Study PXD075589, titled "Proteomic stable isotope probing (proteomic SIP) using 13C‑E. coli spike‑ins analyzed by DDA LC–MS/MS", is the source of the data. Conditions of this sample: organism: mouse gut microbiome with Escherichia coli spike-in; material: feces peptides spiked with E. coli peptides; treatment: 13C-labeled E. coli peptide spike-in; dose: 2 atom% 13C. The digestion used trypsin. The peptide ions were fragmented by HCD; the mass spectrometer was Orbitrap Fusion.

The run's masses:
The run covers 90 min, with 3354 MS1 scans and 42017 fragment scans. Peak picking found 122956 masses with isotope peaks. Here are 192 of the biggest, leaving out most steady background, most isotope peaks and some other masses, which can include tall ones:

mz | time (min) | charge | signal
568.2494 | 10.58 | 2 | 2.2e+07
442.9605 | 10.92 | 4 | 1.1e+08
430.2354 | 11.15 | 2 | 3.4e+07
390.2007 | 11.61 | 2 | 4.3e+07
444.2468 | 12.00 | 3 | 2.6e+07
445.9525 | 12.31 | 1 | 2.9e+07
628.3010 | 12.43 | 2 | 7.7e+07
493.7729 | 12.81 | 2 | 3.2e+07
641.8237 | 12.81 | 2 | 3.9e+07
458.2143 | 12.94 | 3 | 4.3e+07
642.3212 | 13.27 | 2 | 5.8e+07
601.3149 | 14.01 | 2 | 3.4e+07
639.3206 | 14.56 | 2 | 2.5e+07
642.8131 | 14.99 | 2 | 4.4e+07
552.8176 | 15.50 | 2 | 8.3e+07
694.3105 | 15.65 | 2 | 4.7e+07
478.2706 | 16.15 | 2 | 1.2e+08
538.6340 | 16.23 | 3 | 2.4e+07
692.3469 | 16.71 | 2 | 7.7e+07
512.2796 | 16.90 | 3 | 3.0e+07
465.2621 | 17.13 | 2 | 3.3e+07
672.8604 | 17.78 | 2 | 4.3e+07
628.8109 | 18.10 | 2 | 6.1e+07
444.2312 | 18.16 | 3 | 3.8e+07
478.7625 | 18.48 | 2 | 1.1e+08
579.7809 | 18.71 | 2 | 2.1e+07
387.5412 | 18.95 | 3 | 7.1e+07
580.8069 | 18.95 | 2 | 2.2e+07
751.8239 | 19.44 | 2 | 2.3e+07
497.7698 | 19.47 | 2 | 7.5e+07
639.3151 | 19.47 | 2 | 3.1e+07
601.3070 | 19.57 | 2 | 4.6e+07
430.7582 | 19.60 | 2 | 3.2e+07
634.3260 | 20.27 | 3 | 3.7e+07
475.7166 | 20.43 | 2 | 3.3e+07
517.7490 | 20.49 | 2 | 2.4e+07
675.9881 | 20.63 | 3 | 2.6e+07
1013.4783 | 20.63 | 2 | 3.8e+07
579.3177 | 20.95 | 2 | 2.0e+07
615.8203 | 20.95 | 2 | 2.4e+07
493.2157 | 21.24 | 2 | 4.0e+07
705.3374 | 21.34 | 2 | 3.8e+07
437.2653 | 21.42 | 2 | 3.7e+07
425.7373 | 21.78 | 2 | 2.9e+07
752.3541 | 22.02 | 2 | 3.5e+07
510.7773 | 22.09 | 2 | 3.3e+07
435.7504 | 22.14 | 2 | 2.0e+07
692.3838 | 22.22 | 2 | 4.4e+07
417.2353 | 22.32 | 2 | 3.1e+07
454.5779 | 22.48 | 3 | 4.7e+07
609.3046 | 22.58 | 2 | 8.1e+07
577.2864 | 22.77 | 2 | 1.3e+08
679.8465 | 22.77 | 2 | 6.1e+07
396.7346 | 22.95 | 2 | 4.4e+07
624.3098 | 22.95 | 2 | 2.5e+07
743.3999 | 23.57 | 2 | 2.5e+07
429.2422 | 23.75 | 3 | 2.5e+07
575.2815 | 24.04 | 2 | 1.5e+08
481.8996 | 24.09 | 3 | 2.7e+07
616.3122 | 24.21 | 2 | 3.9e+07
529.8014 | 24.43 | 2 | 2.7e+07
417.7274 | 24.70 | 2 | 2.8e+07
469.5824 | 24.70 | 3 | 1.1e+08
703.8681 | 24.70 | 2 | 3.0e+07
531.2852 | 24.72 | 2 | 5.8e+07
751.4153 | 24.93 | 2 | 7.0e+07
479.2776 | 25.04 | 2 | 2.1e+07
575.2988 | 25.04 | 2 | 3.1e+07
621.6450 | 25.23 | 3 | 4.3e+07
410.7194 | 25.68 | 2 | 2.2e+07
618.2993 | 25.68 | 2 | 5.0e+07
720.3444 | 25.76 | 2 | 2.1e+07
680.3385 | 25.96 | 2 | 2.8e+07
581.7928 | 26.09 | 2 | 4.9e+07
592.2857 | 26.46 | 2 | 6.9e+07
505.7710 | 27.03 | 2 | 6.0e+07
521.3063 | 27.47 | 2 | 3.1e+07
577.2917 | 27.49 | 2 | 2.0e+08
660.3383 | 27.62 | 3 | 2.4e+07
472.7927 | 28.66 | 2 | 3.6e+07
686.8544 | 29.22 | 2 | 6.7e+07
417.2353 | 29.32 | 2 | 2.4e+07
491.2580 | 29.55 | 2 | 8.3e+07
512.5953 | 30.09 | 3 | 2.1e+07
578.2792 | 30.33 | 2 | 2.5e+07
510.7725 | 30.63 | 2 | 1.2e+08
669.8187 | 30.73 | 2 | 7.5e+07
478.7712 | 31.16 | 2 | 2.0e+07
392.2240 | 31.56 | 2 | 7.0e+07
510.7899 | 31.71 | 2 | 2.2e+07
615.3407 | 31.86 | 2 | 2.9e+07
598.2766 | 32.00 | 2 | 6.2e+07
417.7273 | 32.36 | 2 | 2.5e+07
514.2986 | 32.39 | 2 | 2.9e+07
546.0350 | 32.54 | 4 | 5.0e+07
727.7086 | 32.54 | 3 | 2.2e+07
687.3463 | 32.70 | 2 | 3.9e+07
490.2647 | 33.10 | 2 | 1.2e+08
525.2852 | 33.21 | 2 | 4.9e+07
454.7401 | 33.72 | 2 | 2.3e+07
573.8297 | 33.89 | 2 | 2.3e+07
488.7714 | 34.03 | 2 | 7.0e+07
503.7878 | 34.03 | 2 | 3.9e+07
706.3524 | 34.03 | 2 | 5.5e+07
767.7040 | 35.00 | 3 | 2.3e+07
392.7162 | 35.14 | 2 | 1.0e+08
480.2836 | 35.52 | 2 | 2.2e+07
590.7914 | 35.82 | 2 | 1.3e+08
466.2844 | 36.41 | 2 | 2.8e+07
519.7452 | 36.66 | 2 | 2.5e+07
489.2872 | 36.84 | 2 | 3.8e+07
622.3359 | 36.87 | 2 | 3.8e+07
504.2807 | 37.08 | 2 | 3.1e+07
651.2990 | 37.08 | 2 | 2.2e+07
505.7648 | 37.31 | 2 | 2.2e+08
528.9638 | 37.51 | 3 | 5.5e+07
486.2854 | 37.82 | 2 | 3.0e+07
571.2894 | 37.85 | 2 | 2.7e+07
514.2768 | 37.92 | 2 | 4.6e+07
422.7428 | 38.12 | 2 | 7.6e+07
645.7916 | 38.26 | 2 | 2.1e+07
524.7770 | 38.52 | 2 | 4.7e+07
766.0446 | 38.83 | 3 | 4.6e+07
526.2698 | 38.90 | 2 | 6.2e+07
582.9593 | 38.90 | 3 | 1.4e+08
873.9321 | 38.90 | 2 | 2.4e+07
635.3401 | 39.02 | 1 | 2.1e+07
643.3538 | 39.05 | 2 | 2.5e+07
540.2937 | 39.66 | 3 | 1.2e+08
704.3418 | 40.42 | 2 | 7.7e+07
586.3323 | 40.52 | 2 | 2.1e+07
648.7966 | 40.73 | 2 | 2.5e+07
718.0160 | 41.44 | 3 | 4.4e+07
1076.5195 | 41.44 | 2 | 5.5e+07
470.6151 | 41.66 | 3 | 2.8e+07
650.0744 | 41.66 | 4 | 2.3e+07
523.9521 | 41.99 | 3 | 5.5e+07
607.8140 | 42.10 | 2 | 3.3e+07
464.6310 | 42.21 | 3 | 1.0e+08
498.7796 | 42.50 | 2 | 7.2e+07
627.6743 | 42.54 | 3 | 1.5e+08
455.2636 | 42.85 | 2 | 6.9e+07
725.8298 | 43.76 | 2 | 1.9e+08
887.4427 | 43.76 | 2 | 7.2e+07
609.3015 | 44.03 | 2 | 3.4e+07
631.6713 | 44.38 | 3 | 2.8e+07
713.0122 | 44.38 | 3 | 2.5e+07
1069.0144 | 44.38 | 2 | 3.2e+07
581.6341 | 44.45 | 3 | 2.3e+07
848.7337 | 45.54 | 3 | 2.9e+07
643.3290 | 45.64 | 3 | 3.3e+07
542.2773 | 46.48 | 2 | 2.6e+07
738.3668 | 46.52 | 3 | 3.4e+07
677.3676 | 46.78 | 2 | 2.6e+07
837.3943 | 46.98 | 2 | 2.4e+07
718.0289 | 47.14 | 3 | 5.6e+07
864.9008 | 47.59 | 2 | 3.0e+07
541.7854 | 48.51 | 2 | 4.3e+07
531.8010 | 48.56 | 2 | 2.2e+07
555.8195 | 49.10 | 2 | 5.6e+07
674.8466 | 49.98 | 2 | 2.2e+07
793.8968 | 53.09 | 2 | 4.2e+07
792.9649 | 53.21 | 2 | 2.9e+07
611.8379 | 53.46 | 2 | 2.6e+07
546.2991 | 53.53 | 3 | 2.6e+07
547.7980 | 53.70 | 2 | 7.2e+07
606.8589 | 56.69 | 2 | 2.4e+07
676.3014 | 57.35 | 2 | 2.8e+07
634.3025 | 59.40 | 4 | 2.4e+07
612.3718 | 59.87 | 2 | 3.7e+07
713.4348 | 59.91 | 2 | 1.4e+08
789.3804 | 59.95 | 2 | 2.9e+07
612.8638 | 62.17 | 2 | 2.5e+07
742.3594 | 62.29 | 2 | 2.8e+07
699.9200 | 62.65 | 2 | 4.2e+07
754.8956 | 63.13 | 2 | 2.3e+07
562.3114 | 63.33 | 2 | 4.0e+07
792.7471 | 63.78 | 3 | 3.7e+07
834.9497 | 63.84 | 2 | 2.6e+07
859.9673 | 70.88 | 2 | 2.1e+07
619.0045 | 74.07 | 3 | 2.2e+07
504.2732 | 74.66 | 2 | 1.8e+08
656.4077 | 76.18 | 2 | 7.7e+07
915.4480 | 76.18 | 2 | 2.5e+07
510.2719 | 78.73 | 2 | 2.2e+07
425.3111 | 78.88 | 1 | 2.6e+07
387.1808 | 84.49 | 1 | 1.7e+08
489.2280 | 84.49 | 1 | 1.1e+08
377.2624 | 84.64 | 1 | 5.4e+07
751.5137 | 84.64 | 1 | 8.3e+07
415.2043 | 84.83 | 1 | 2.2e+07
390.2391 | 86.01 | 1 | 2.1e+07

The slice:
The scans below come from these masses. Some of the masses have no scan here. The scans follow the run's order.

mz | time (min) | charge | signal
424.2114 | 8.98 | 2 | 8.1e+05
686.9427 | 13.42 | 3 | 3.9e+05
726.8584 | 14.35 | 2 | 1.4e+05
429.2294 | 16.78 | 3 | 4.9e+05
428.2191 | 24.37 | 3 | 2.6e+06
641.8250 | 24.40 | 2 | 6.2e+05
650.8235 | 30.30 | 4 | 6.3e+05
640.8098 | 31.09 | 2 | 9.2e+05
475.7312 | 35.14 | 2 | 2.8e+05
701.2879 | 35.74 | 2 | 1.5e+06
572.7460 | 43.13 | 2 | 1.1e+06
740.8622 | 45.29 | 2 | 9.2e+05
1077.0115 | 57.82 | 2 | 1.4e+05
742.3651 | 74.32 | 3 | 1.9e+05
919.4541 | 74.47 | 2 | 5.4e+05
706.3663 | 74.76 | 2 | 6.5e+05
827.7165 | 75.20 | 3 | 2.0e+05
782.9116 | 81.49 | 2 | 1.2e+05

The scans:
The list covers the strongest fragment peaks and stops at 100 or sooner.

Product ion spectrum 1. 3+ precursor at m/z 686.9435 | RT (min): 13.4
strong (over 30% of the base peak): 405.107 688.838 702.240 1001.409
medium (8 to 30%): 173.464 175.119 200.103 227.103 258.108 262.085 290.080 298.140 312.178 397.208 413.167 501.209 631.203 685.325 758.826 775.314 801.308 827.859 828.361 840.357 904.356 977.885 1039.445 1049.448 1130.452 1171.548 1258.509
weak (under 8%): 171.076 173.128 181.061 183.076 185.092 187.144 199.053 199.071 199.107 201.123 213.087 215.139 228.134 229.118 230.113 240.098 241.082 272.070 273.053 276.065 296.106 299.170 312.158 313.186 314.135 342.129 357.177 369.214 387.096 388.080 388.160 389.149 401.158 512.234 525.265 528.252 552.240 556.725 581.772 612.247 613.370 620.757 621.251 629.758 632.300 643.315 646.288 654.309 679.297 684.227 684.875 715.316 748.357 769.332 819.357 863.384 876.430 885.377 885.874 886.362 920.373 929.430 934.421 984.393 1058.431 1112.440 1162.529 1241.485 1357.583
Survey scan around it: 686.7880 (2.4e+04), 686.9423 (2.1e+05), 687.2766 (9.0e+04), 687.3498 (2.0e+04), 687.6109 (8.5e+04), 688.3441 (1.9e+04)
Interpretation: C(cam)EDPEAVQEPESC(cam)SEHR [0.99]
What each peak is: y1 (175.119), y2 (312.178), y4 (528.252), y6 (775.314), y6++ (388.160), y7 (904.356), y8 (1001.409), y8++ (501.209), y9 (1130.452), y10 (1258.509), y10++ (629.758), y11 (1357.583), y11++ (679.297), y14++ (827.859), y14+++ (552.240), y15++ (885.377), b2 (290.080), b3 (405.107), b5 (631.203), b6 (702.240), b7 (801.308), y9-H2O (1112.440), y9-H2O++ (556.725), y10-NH3 (1241.485), y10-H2O++ (620.757), y10-NH3++ (621.251), b2-H2O (272.070), b3-H2O (387.096), b6-H2O (684.227), a2 (262.085), int DP-CO (185.092), int PE-CO (199.107), int DP (213.087), int PE (227.103), int VQ (228.134), int QE-CO (230.113), int QE-H2O (240.098), int QE (258.108), int PEA (298.140), int AVQ (299.170), int PES (314.135), int EDP (342.129), int VQE (357.177), int PEAV (397.208), int DPEA (413.167), int PEAVQ (525.265), int PEAVQE (654.309), y14++ M+1 (828.361), y15++ M+1 (885.874)

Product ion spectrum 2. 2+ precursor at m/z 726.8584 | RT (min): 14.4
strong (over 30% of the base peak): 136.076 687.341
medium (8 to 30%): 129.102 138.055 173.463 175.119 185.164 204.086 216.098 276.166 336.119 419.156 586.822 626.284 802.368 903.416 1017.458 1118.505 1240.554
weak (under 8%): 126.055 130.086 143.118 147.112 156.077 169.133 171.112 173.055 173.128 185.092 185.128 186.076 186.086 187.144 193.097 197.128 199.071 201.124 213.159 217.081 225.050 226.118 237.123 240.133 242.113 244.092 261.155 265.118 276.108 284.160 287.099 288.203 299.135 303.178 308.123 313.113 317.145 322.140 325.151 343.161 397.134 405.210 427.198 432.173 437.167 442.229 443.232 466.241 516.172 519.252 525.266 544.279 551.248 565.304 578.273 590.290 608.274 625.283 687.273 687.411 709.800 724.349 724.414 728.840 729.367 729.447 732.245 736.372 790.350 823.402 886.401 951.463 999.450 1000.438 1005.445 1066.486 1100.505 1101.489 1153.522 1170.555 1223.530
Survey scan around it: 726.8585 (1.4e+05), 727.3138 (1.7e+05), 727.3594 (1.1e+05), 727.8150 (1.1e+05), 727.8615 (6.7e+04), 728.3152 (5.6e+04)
Interpretation: VISSDQSGNVYQR [0.99]
What each peak is: y1 (175.119), y2 (303.178), y3 (466.241), y4 (565.304), y6 (736.372), y7 (823.402), y8 (951.463), y9 (1066.486), y10 (1153.522), y11 (1240.554), b2 (213.159), y11-NH3 (1223.530), a2 (185.164), imm Y (136.076)

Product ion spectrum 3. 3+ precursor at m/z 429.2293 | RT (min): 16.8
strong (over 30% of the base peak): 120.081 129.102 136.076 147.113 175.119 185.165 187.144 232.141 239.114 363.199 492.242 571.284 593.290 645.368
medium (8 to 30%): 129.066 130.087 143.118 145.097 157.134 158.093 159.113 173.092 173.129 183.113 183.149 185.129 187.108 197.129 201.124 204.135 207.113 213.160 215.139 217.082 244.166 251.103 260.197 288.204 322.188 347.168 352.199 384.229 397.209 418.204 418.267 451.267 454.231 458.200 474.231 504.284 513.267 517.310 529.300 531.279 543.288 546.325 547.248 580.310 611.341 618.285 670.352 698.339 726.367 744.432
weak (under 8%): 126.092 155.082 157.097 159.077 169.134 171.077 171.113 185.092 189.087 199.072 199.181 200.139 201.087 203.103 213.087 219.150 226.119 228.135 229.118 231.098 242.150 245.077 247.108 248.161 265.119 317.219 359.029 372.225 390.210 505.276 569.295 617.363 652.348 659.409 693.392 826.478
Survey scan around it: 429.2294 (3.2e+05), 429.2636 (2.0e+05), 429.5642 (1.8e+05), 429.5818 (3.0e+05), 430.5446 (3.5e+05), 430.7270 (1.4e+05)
Interpretation: THIVELTESTR [0.99]
What each peak is: y1 (175.119), y3 (363.199), y4 (492.242), y5 (593.290), b2 (239.114), b3 (352.199), b4 (451.267), b5 (580.310), b6 (693.392), y1-NH3 (158.093), y4-H2O (474.231)
Probably co-isolated: KSVDTPLQTGIK (3+), giving y1 (147.113), y2 (260.197), y3 (317.219), y4 (418.267), b5 (531.279), y5 (546.325), y6 (659.409)

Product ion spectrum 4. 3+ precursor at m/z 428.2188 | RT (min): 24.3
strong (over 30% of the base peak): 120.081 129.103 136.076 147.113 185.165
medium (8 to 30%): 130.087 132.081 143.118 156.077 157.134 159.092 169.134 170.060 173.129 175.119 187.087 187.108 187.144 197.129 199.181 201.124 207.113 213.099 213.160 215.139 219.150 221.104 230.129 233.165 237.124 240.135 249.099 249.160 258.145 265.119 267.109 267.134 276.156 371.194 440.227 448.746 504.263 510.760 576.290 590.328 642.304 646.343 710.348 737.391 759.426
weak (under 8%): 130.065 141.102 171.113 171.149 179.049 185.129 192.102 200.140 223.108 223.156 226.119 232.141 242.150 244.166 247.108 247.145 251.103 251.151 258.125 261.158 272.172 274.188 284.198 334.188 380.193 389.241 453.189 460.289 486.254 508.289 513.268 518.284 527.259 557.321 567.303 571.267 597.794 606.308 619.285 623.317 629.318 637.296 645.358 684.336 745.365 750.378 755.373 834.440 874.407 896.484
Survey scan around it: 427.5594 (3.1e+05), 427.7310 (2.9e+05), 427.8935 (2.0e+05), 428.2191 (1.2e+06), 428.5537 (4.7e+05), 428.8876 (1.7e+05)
Interpretation: AWEHIQEIEK [0.99]
What each peak is: y1 (147.113), y2 (276.156), y3 (389.241), y4 (518.284), y5 (646.343), y6 (759.426), y7 (896.484), y7++ (448.746), y8++ (513.268), y9++ (606.308), b2 (258.125), y1-H2O (129.103), y1-NH3 (130.087), y2-H2O (258.145), y5-NH3 (629.318), y8-H2O++ (504.263), y9-NH3++ (597.794), a2 (230.129), int IQE (371.194), int EHI (380.193), int WEH (453.189), imm W (159.092)

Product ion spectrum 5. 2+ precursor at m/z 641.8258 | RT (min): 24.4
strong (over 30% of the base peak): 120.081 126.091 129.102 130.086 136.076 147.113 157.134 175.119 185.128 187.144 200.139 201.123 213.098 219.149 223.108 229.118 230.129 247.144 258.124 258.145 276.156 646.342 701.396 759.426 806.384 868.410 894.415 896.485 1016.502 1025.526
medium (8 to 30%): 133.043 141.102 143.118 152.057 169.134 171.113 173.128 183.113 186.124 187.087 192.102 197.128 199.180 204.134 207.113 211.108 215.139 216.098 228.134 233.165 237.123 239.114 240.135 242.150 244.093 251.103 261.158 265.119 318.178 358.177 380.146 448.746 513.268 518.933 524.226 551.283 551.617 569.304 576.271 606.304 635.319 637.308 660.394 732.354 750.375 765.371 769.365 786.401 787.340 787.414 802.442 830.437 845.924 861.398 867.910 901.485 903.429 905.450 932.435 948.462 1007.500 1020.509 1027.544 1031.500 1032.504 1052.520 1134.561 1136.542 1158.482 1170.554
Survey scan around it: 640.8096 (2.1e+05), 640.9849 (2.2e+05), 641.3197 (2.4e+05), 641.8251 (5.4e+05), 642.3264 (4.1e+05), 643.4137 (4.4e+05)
The same neutral mass as scan 4, in a different charge state and at about the same time. The peaks in common include scan 4's y1, y2, y5, y6, y7, y7++, y8++ and y9++.
Interpretation: AWEHIQEIEK [0.99]
What each peak is: y1 (147.113), y2 (276.156), y5 (646.342), y6 (759.426), y7 (896.485), y7++ (448.746), y8 (1025.526), y8++ (513.268), y9++ (606.304), b2 (258.124), b4 (524.226), b5 (637.308), b6 (765.371), b7 (894.415), b8 (1007.500), b9 (1136.542), y1-H2O (129.102), y1-NH3 (130.086), y2-H2O (258.145), a2 (230.129)

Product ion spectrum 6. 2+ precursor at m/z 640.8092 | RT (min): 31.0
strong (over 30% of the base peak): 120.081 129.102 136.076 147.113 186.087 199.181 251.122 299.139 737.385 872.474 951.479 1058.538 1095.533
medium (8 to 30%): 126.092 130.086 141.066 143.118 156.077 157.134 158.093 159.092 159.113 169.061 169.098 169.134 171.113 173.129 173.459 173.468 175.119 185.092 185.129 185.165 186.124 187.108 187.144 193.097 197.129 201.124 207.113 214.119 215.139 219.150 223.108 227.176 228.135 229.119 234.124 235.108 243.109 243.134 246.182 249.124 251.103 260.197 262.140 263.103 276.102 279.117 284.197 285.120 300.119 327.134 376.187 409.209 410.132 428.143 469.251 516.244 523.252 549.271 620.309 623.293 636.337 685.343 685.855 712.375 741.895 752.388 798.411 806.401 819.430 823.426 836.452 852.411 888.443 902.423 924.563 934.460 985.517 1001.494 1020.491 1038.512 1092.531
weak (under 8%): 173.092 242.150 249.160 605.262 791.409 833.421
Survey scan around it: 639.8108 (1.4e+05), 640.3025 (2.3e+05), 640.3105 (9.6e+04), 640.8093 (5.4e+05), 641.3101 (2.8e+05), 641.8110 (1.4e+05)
Interpretation: no reliable match

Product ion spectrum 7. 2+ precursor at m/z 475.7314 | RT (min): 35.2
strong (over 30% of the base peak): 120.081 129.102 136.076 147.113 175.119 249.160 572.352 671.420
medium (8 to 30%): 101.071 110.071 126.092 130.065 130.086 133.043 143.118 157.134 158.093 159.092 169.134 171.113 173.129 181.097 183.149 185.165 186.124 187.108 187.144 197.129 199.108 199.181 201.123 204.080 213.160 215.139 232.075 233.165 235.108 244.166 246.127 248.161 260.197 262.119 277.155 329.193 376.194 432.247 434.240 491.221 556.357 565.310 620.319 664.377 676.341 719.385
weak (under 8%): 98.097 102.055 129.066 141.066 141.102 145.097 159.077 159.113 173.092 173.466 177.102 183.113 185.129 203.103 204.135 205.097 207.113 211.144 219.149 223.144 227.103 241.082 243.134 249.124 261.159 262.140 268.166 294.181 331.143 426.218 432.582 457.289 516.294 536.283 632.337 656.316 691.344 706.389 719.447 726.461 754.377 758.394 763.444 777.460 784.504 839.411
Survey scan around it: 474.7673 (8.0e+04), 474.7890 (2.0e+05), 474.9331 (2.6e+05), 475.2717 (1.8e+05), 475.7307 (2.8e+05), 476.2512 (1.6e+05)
Interpretation: C(cam)AVWWTK [0.55]
What each peak is: y1 (147.113), y2 (248.161), y3 (434.240), y4 (620.319), y5 (719.385), b2 (232.075), b3 (331.143), y1-H2O (129.102), y1-NH3 (130.086), a1 (133.043), a2 (204.080), imm W (159.092)

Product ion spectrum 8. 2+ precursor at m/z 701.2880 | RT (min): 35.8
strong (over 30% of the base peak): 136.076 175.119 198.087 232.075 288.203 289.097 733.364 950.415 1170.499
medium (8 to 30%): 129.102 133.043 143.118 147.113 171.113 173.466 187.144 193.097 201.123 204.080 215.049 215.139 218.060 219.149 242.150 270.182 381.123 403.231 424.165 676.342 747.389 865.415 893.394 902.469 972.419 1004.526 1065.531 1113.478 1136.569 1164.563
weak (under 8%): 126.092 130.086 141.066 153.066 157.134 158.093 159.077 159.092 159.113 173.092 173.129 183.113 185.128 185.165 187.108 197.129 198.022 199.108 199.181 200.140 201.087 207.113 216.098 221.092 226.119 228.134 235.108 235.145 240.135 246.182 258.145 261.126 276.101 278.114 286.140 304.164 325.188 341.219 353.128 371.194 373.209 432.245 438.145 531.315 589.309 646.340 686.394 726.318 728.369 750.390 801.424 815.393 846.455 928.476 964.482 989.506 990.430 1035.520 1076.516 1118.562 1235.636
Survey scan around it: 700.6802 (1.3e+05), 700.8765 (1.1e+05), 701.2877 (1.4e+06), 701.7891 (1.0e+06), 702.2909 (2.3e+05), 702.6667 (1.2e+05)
Interpretation: AC(cam)GYGC(cam)GSWDIR [0.99]
What each peak is: y1 (175.119), y2 (288.203), y3 (403.231), y4 (589.309), y5 (676.342), y6 (733.364), y7 (893.394), y8 (950.415), y9 (1113.478), y10 (1170.499), b2 (232.075), b3 (289.097), y1-NH3 (158.093), a2 (204.080), int GY-CO (193.097), int C(cam)G (218.060), int GY (221.092), int GYG (278.114), int C(cam)GY (381.123), int C(cam)GYG (438.145), imm C(cam) (133.043), imm Y (136.076), imm W (159.092)

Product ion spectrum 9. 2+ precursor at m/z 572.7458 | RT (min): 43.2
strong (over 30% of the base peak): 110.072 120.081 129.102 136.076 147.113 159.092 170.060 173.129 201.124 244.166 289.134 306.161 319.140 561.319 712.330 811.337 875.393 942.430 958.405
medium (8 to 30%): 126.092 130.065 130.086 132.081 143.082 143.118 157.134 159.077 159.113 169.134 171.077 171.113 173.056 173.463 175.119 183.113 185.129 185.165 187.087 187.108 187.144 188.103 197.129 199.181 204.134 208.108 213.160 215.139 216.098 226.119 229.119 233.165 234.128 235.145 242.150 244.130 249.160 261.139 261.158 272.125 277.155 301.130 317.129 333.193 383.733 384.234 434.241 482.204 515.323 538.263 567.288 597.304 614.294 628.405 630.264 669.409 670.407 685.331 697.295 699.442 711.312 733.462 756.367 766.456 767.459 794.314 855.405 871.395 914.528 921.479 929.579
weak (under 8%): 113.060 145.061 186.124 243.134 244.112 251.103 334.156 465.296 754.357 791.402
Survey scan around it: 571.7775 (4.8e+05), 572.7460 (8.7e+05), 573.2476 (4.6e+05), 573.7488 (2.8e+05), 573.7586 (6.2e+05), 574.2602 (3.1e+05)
Interpretation: WFNTNYHY [0.80]
What each peak is: y2 (319.140), y3 (482.204), y5 (697.295), y6 (811.337), y7 (958.405), b2 (334.156), y2-H2O (301.130), y6-NH3 (794.314), a2 (306.161), imm H (110.072), imm F (120.081), imm Y (136.076), imm W (159.092)

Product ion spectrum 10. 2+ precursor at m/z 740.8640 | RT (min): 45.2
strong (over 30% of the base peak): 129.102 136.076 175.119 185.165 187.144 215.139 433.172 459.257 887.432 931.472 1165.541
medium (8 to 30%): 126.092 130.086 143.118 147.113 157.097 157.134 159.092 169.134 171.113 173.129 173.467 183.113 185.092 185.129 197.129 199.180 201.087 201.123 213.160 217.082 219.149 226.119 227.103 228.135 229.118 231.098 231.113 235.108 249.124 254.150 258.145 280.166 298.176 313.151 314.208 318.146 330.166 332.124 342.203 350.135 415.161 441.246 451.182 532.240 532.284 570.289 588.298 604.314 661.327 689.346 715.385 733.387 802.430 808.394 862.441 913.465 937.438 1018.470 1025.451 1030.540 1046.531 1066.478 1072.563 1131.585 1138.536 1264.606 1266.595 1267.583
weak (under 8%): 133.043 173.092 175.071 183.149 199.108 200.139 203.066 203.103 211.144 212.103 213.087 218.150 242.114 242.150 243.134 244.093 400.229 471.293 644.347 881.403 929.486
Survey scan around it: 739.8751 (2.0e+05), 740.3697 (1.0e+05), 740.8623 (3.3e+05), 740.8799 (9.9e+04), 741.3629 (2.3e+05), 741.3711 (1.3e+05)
Interpretation: DSFTVELTEPGSAK [0.99]
What each peak is: y1 (147.113), y2 (218.150), y5 (459.257), y6 (588.298), y7 (689.346), y8 (802.430), y9 (931.472), y10 (1030.540), y11 (1131.585), b2 (203.066), b3 (350.135), b4 (451.182), y1-H2O (129.102), y1-NH3 (130.086), y2-H2O (200.139), y2-NH3 (201.123), y5-H2O (441.246), y6-H2O (570.289), y9-H2O (913.465), b3-H2O (332.124), b4-H2O (433.172), b5-H2O (532.240), a2 (175.071), int PGS (242.114), int PGSA (313.151), int TVE (330.166), int VEL (342.203)

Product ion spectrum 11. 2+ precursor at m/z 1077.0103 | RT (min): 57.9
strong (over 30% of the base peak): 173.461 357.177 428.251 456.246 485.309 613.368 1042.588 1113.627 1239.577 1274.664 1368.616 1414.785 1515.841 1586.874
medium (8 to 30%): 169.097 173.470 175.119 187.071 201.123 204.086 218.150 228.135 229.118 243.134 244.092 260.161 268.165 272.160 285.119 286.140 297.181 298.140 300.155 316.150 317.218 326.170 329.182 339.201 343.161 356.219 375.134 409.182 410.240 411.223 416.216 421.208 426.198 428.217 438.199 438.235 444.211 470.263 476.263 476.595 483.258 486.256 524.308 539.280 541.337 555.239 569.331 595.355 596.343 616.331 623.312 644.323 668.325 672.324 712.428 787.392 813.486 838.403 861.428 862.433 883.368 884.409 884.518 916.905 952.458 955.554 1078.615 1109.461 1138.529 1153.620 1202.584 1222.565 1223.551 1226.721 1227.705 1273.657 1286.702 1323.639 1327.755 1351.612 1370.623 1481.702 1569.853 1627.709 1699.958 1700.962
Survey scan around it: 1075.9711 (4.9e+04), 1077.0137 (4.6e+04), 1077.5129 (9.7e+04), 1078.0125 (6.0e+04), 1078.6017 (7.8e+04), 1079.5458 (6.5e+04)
Interpretation: VESEGGLIETWNSQHPELQ [0.90]
What each peak is: y2 (260.161), y4 (486.256), y5 (623.312), y7 (838.403), y8 (952.458), y9 (1138.529), y10 (1239.577), y11 (1368.616), y12 (1481.702), b2 (229.118), b3 (316.150), b7 (672.324), y2-NH3 (243.134), b3-H2O (298.140), a2 (201.123), a7 (644.323)

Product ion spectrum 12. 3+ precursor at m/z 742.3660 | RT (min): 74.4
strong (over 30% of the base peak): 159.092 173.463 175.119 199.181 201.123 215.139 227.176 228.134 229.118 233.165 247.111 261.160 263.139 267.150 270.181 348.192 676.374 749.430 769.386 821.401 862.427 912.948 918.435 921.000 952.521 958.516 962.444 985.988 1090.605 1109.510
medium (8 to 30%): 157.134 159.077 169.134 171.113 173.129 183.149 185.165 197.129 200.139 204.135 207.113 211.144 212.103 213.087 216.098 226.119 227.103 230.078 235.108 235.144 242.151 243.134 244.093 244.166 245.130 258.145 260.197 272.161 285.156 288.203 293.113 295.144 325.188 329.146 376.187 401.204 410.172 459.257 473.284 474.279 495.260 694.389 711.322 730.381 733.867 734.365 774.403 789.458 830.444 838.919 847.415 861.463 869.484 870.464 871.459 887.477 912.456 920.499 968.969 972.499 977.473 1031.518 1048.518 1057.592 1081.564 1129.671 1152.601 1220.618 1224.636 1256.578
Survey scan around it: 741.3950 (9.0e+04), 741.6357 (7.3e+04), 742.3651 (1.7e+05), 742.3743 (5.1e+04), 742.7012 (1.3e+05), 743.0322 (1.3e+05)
Interpretation: TGIETWAENAAEYLTTGNKR [0.99]
What each peak is: y1 (175.119), y4 (474.279), y6 (676.374), y7 (789.458), y8 (952.521), y9 (1081.564), y10 (1152.601), y13++ (733.867), y14++ (769.386), y15++ (862.427), y16++ (912.948), y17++ (977.473), b2 (159.077), b3 (272.161), b4 (401.204), a3 (244.166), imm W (159.092), y13++ M+1 (734.365)

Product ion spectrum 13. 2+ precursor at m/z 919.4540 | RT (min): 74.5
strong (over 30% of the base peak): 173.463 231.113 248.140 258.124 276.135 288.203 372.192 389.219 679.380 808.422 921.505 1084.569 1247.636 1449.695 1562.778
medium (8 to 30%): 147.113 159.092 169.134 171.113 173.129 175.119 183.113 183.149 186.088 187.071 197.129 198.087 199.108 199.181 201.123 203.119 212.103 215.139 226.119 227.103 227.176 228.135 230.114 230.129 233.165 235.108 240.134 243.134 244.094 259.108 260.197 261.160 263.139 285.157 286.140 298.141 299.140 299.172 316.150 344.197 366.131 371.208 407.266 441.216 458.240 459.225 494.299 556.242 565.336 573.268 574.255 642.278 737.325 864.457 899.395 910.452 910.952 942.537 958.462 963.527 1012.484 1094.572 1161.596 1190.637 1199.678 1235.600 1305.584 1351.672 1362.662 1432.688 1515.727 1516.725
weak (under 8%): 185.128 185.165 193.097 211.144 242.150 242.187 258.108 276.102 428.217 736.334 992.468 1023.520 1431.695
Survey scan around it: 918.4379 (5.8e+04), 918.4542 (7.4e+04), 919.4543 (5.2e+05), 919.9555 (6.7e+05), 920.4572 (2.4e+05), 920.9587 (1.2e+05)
Interpretation: QFLSDYYLENASFLK [0.99]
What each peak is: y1 (147.113), y2 (260.197), y3 (407.266), y4 (494.299), y5 (565.336), y6 (679.380), y7 (808.422), y8 (921.505), y9 (1084.569), y10 (1247.636), y11 (1362.662), y12 (1449.695), y13 (1562.778), b2 (276.135), b3 (389.219), y2-H2O (242.187), y12-H2O (1431.695), b2-H2O (258.124), b2-NH3 (259.108), b3-H2O (371.208), b3-NH3 (372.192), b4-H2O (458.240), b4-NH3 (459.225), b5-H2O (573.268), b5-NH3 (574.255), b6-H2O (736.334), b7-H2O (899.395), b8-H2O (1012.484), a2 (248.140), p-H2O++ (910.452), int LS-CO (173.129), int LS-H2O (183.113), int NA (186.088), int LS (201.123), int LE-CO (215.139), int FL-CO (233.165), int SF (235.108), int LE (243.134), int EN (244.094), int FL (261.160), int LSD-H2O (298.141), int LSD (316.150), int SDY (366.131), int LENA (428.217), p-H2O++ M+1 (910.952), y12-H2O M+1 (1432.688)

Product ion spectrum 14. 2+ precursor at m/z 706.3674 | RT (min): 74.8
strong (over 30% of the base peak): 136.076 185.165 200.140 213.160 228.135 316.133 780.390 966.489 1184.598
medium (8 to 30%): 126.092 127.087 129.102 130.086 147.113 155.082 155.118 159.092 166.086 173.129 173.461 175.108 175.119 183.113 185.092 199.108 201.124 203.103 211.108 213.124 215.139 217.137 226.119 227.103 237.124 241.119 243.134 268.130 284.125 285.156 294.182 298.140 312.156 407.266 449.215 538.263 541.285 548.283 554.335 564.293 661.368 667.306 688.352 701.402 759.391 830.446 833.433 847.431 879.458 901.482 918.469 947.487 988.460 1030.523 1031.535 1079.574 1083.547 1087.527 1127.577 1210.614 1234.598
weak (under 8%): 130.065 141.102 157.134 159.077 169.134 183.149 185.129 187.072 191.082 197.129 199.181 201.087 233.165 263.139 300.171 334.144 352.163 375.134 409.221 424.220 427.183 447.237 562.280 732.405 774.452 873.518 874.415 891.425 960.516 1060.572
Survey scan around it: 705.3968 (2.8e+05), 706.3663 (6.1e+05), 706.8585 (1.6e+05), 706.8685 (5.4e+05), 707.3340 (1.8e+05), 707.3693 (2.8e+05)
Interpretation: NLGPEAEFFLFK [0.99]
What each peak is: y1 (147.113), y2 (294.182), y3 (407.266), y4 (554.335), y5 (701.402), y6 (830.446), y7 (901.482), y8 (1030.523), y9 (1127.577), y9++ (564.293), y10 (1184.598), b2 (228.135), b3 (285.156), y1-H2O (129.102), y1-NH3 (130.086), b2-NH3 (211.108), b3-NH3 (268.130), a2 (200.140), int GPE (284.125), int PEA (298.140), int PEAE (427.183), y8 M+1 (1031.535)

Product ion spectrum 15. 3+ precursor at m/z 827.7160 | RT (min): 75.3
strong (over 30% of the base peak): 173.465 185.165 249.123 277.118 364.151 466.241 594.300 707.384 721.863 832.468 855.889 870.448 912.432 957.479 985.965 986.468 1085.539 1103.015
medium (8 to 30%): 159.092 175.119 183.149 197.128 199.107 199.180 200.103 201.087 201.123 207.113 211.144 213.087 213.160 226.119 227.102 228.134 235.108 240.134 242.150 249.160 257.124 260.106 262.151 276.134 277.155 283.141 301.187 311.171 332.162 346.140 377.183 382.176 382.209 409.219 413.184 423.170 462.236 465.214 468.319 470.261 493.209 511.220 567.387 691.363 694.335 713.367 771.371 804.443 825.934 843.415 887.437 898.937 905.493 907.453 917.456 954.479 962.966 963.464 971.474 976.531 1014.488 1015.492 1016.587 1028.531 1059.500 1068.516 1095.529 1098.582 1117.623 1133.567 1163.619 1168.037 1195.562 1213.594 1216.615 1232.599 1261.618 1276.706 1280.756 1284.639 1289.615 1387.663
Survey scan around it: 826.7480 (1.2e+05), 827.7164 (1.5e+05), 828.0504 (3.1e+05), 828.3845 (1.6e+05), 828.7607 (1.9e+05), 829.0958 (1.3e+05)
Interpretation: FESFFLSSTEAQQSYLQGFSR plus a sodium ion in place of a proton (+21.982 Da), site not determined [0.90]
What each peak is: y1 (175.119), y2 (262.151), y3 (409.219), y4 (466.241), y5 (594.300), y6 (707.384), y7 (870.448), y8 (957.479), y9 (1085.539), y10 (1213.594), y11 (1284.639), y15++ (855.889), y16++ (912.432), y17++ (985.965), y18++ (1059.500), y19++ (1103.015), b2 (277.118), b3 (364.151), b4 (511.220), b6 (771.371), y9-NH3 (1068.516), b3-H2O (346.140), b4-H2O (493.209), a2 (249.123), int AQ (200.103), int LS (201.123), int SF-CO (207.113), int SF (235.108), int LQ (242.150), int YL-CO (249.160), int QQ (257.124), int YL (277.155), int SFF (382.176), int YLQG (462.236), y17++ M+1 (986.468)

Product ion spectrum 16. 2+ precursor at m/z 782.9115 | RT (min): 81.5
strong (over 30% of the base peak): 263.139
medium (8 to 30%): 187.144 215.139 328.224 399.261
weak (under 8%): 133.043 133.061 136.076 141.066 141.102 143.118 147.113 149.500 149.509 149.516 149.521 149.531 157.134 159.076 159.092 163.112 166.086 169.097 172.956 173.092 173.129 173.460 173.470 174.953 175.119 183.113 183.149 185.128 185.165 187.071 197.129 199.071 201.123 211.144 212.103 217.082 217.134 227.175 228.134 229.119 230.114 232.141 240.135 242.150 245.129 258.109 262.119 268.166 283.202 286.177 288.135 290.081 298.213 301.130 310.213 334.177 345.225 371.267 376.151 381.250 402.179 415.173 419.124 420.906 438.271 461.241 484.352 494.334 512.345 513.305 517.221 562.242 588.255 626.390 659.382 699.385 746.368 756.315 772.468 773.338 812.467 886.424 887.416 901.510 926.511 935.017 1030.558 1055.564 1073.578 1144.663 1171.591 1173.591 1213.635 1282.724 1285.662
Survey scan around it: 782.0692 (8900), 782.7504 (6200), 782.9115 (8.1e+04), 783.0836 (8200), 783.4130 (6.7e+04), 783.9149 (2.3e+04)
Interpretation: TLLAIGGWNFGTAPF [0.99]
What each peak is: y1 (166.086), y2 (263.139), y3 (334.177), b2 (215.139), b3 (328.224), b4 (399.261), b5 (512.345), b7 (626.390), b8 (812.467), b9 (926.511), b10 (1073.578), y2-H2O (245.129), b2-H2O (197.129), b3-H2O (310.213), b4-H2O (381.250), b5-H2O (494.334), b10-H2O (1055.564), b12-H2O (1213.635), b13-NH3 (1285.662), a2 (187.144), a4 (371.267), a5 (484.352), int GT-H2O (141.066), int AP-CO (141.102), int LA-CO (157.134), int GT (159.076), int AP (169.097), int TA (173.092), int LA (185.128), int GTA-H2O (212.103), int LL (227.175), int IGG (228.134), int GTA (230.114), int AIG (242.150), int NF (262.119), int LLA (298.213), int WN (301.130), int GGWN (415.173), imm W (159.092)

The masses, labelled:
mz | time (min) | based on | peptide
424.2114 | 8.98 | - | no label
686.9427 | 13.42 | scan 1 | C(cam)EDPEAVQEPESC(cam)SEHR
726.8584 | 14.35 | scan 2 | VISSDQSGNVYQR
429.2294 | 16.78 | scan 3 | THIVELTESTR
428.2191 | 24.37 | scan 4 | AWEHIQEIEK
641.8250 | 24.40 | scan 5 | AWEHIQEIEK
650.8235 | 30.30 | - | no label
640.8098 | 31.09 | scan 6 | no label
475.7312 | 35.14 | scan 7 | C(cam)AVWWTK (uncertain)
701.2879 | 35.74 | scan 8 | AC(cam)GYGC(cam)GSWDIR
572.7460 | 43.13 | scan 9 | WFNTNYHY (uncertain)
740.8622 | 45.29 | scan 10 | DSFTVELTEPGSAK
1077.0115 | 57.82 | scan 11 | VESEGGLIETWNSQHPELQ
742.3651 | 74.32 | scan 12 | TGIETWAENAAEYLTTGNKR
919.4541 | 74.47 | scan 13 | QFLSDYYLENASFLK
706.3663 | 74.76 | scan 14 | NLGPEAEFFLFK
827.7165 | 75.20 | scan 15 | FESFFLSSTEAQQSYLQGFSR + a sodium ion in place of a proton (+21.982 Da) (site open)
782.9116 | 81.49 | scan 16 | TLLAIGGWNFGTAPF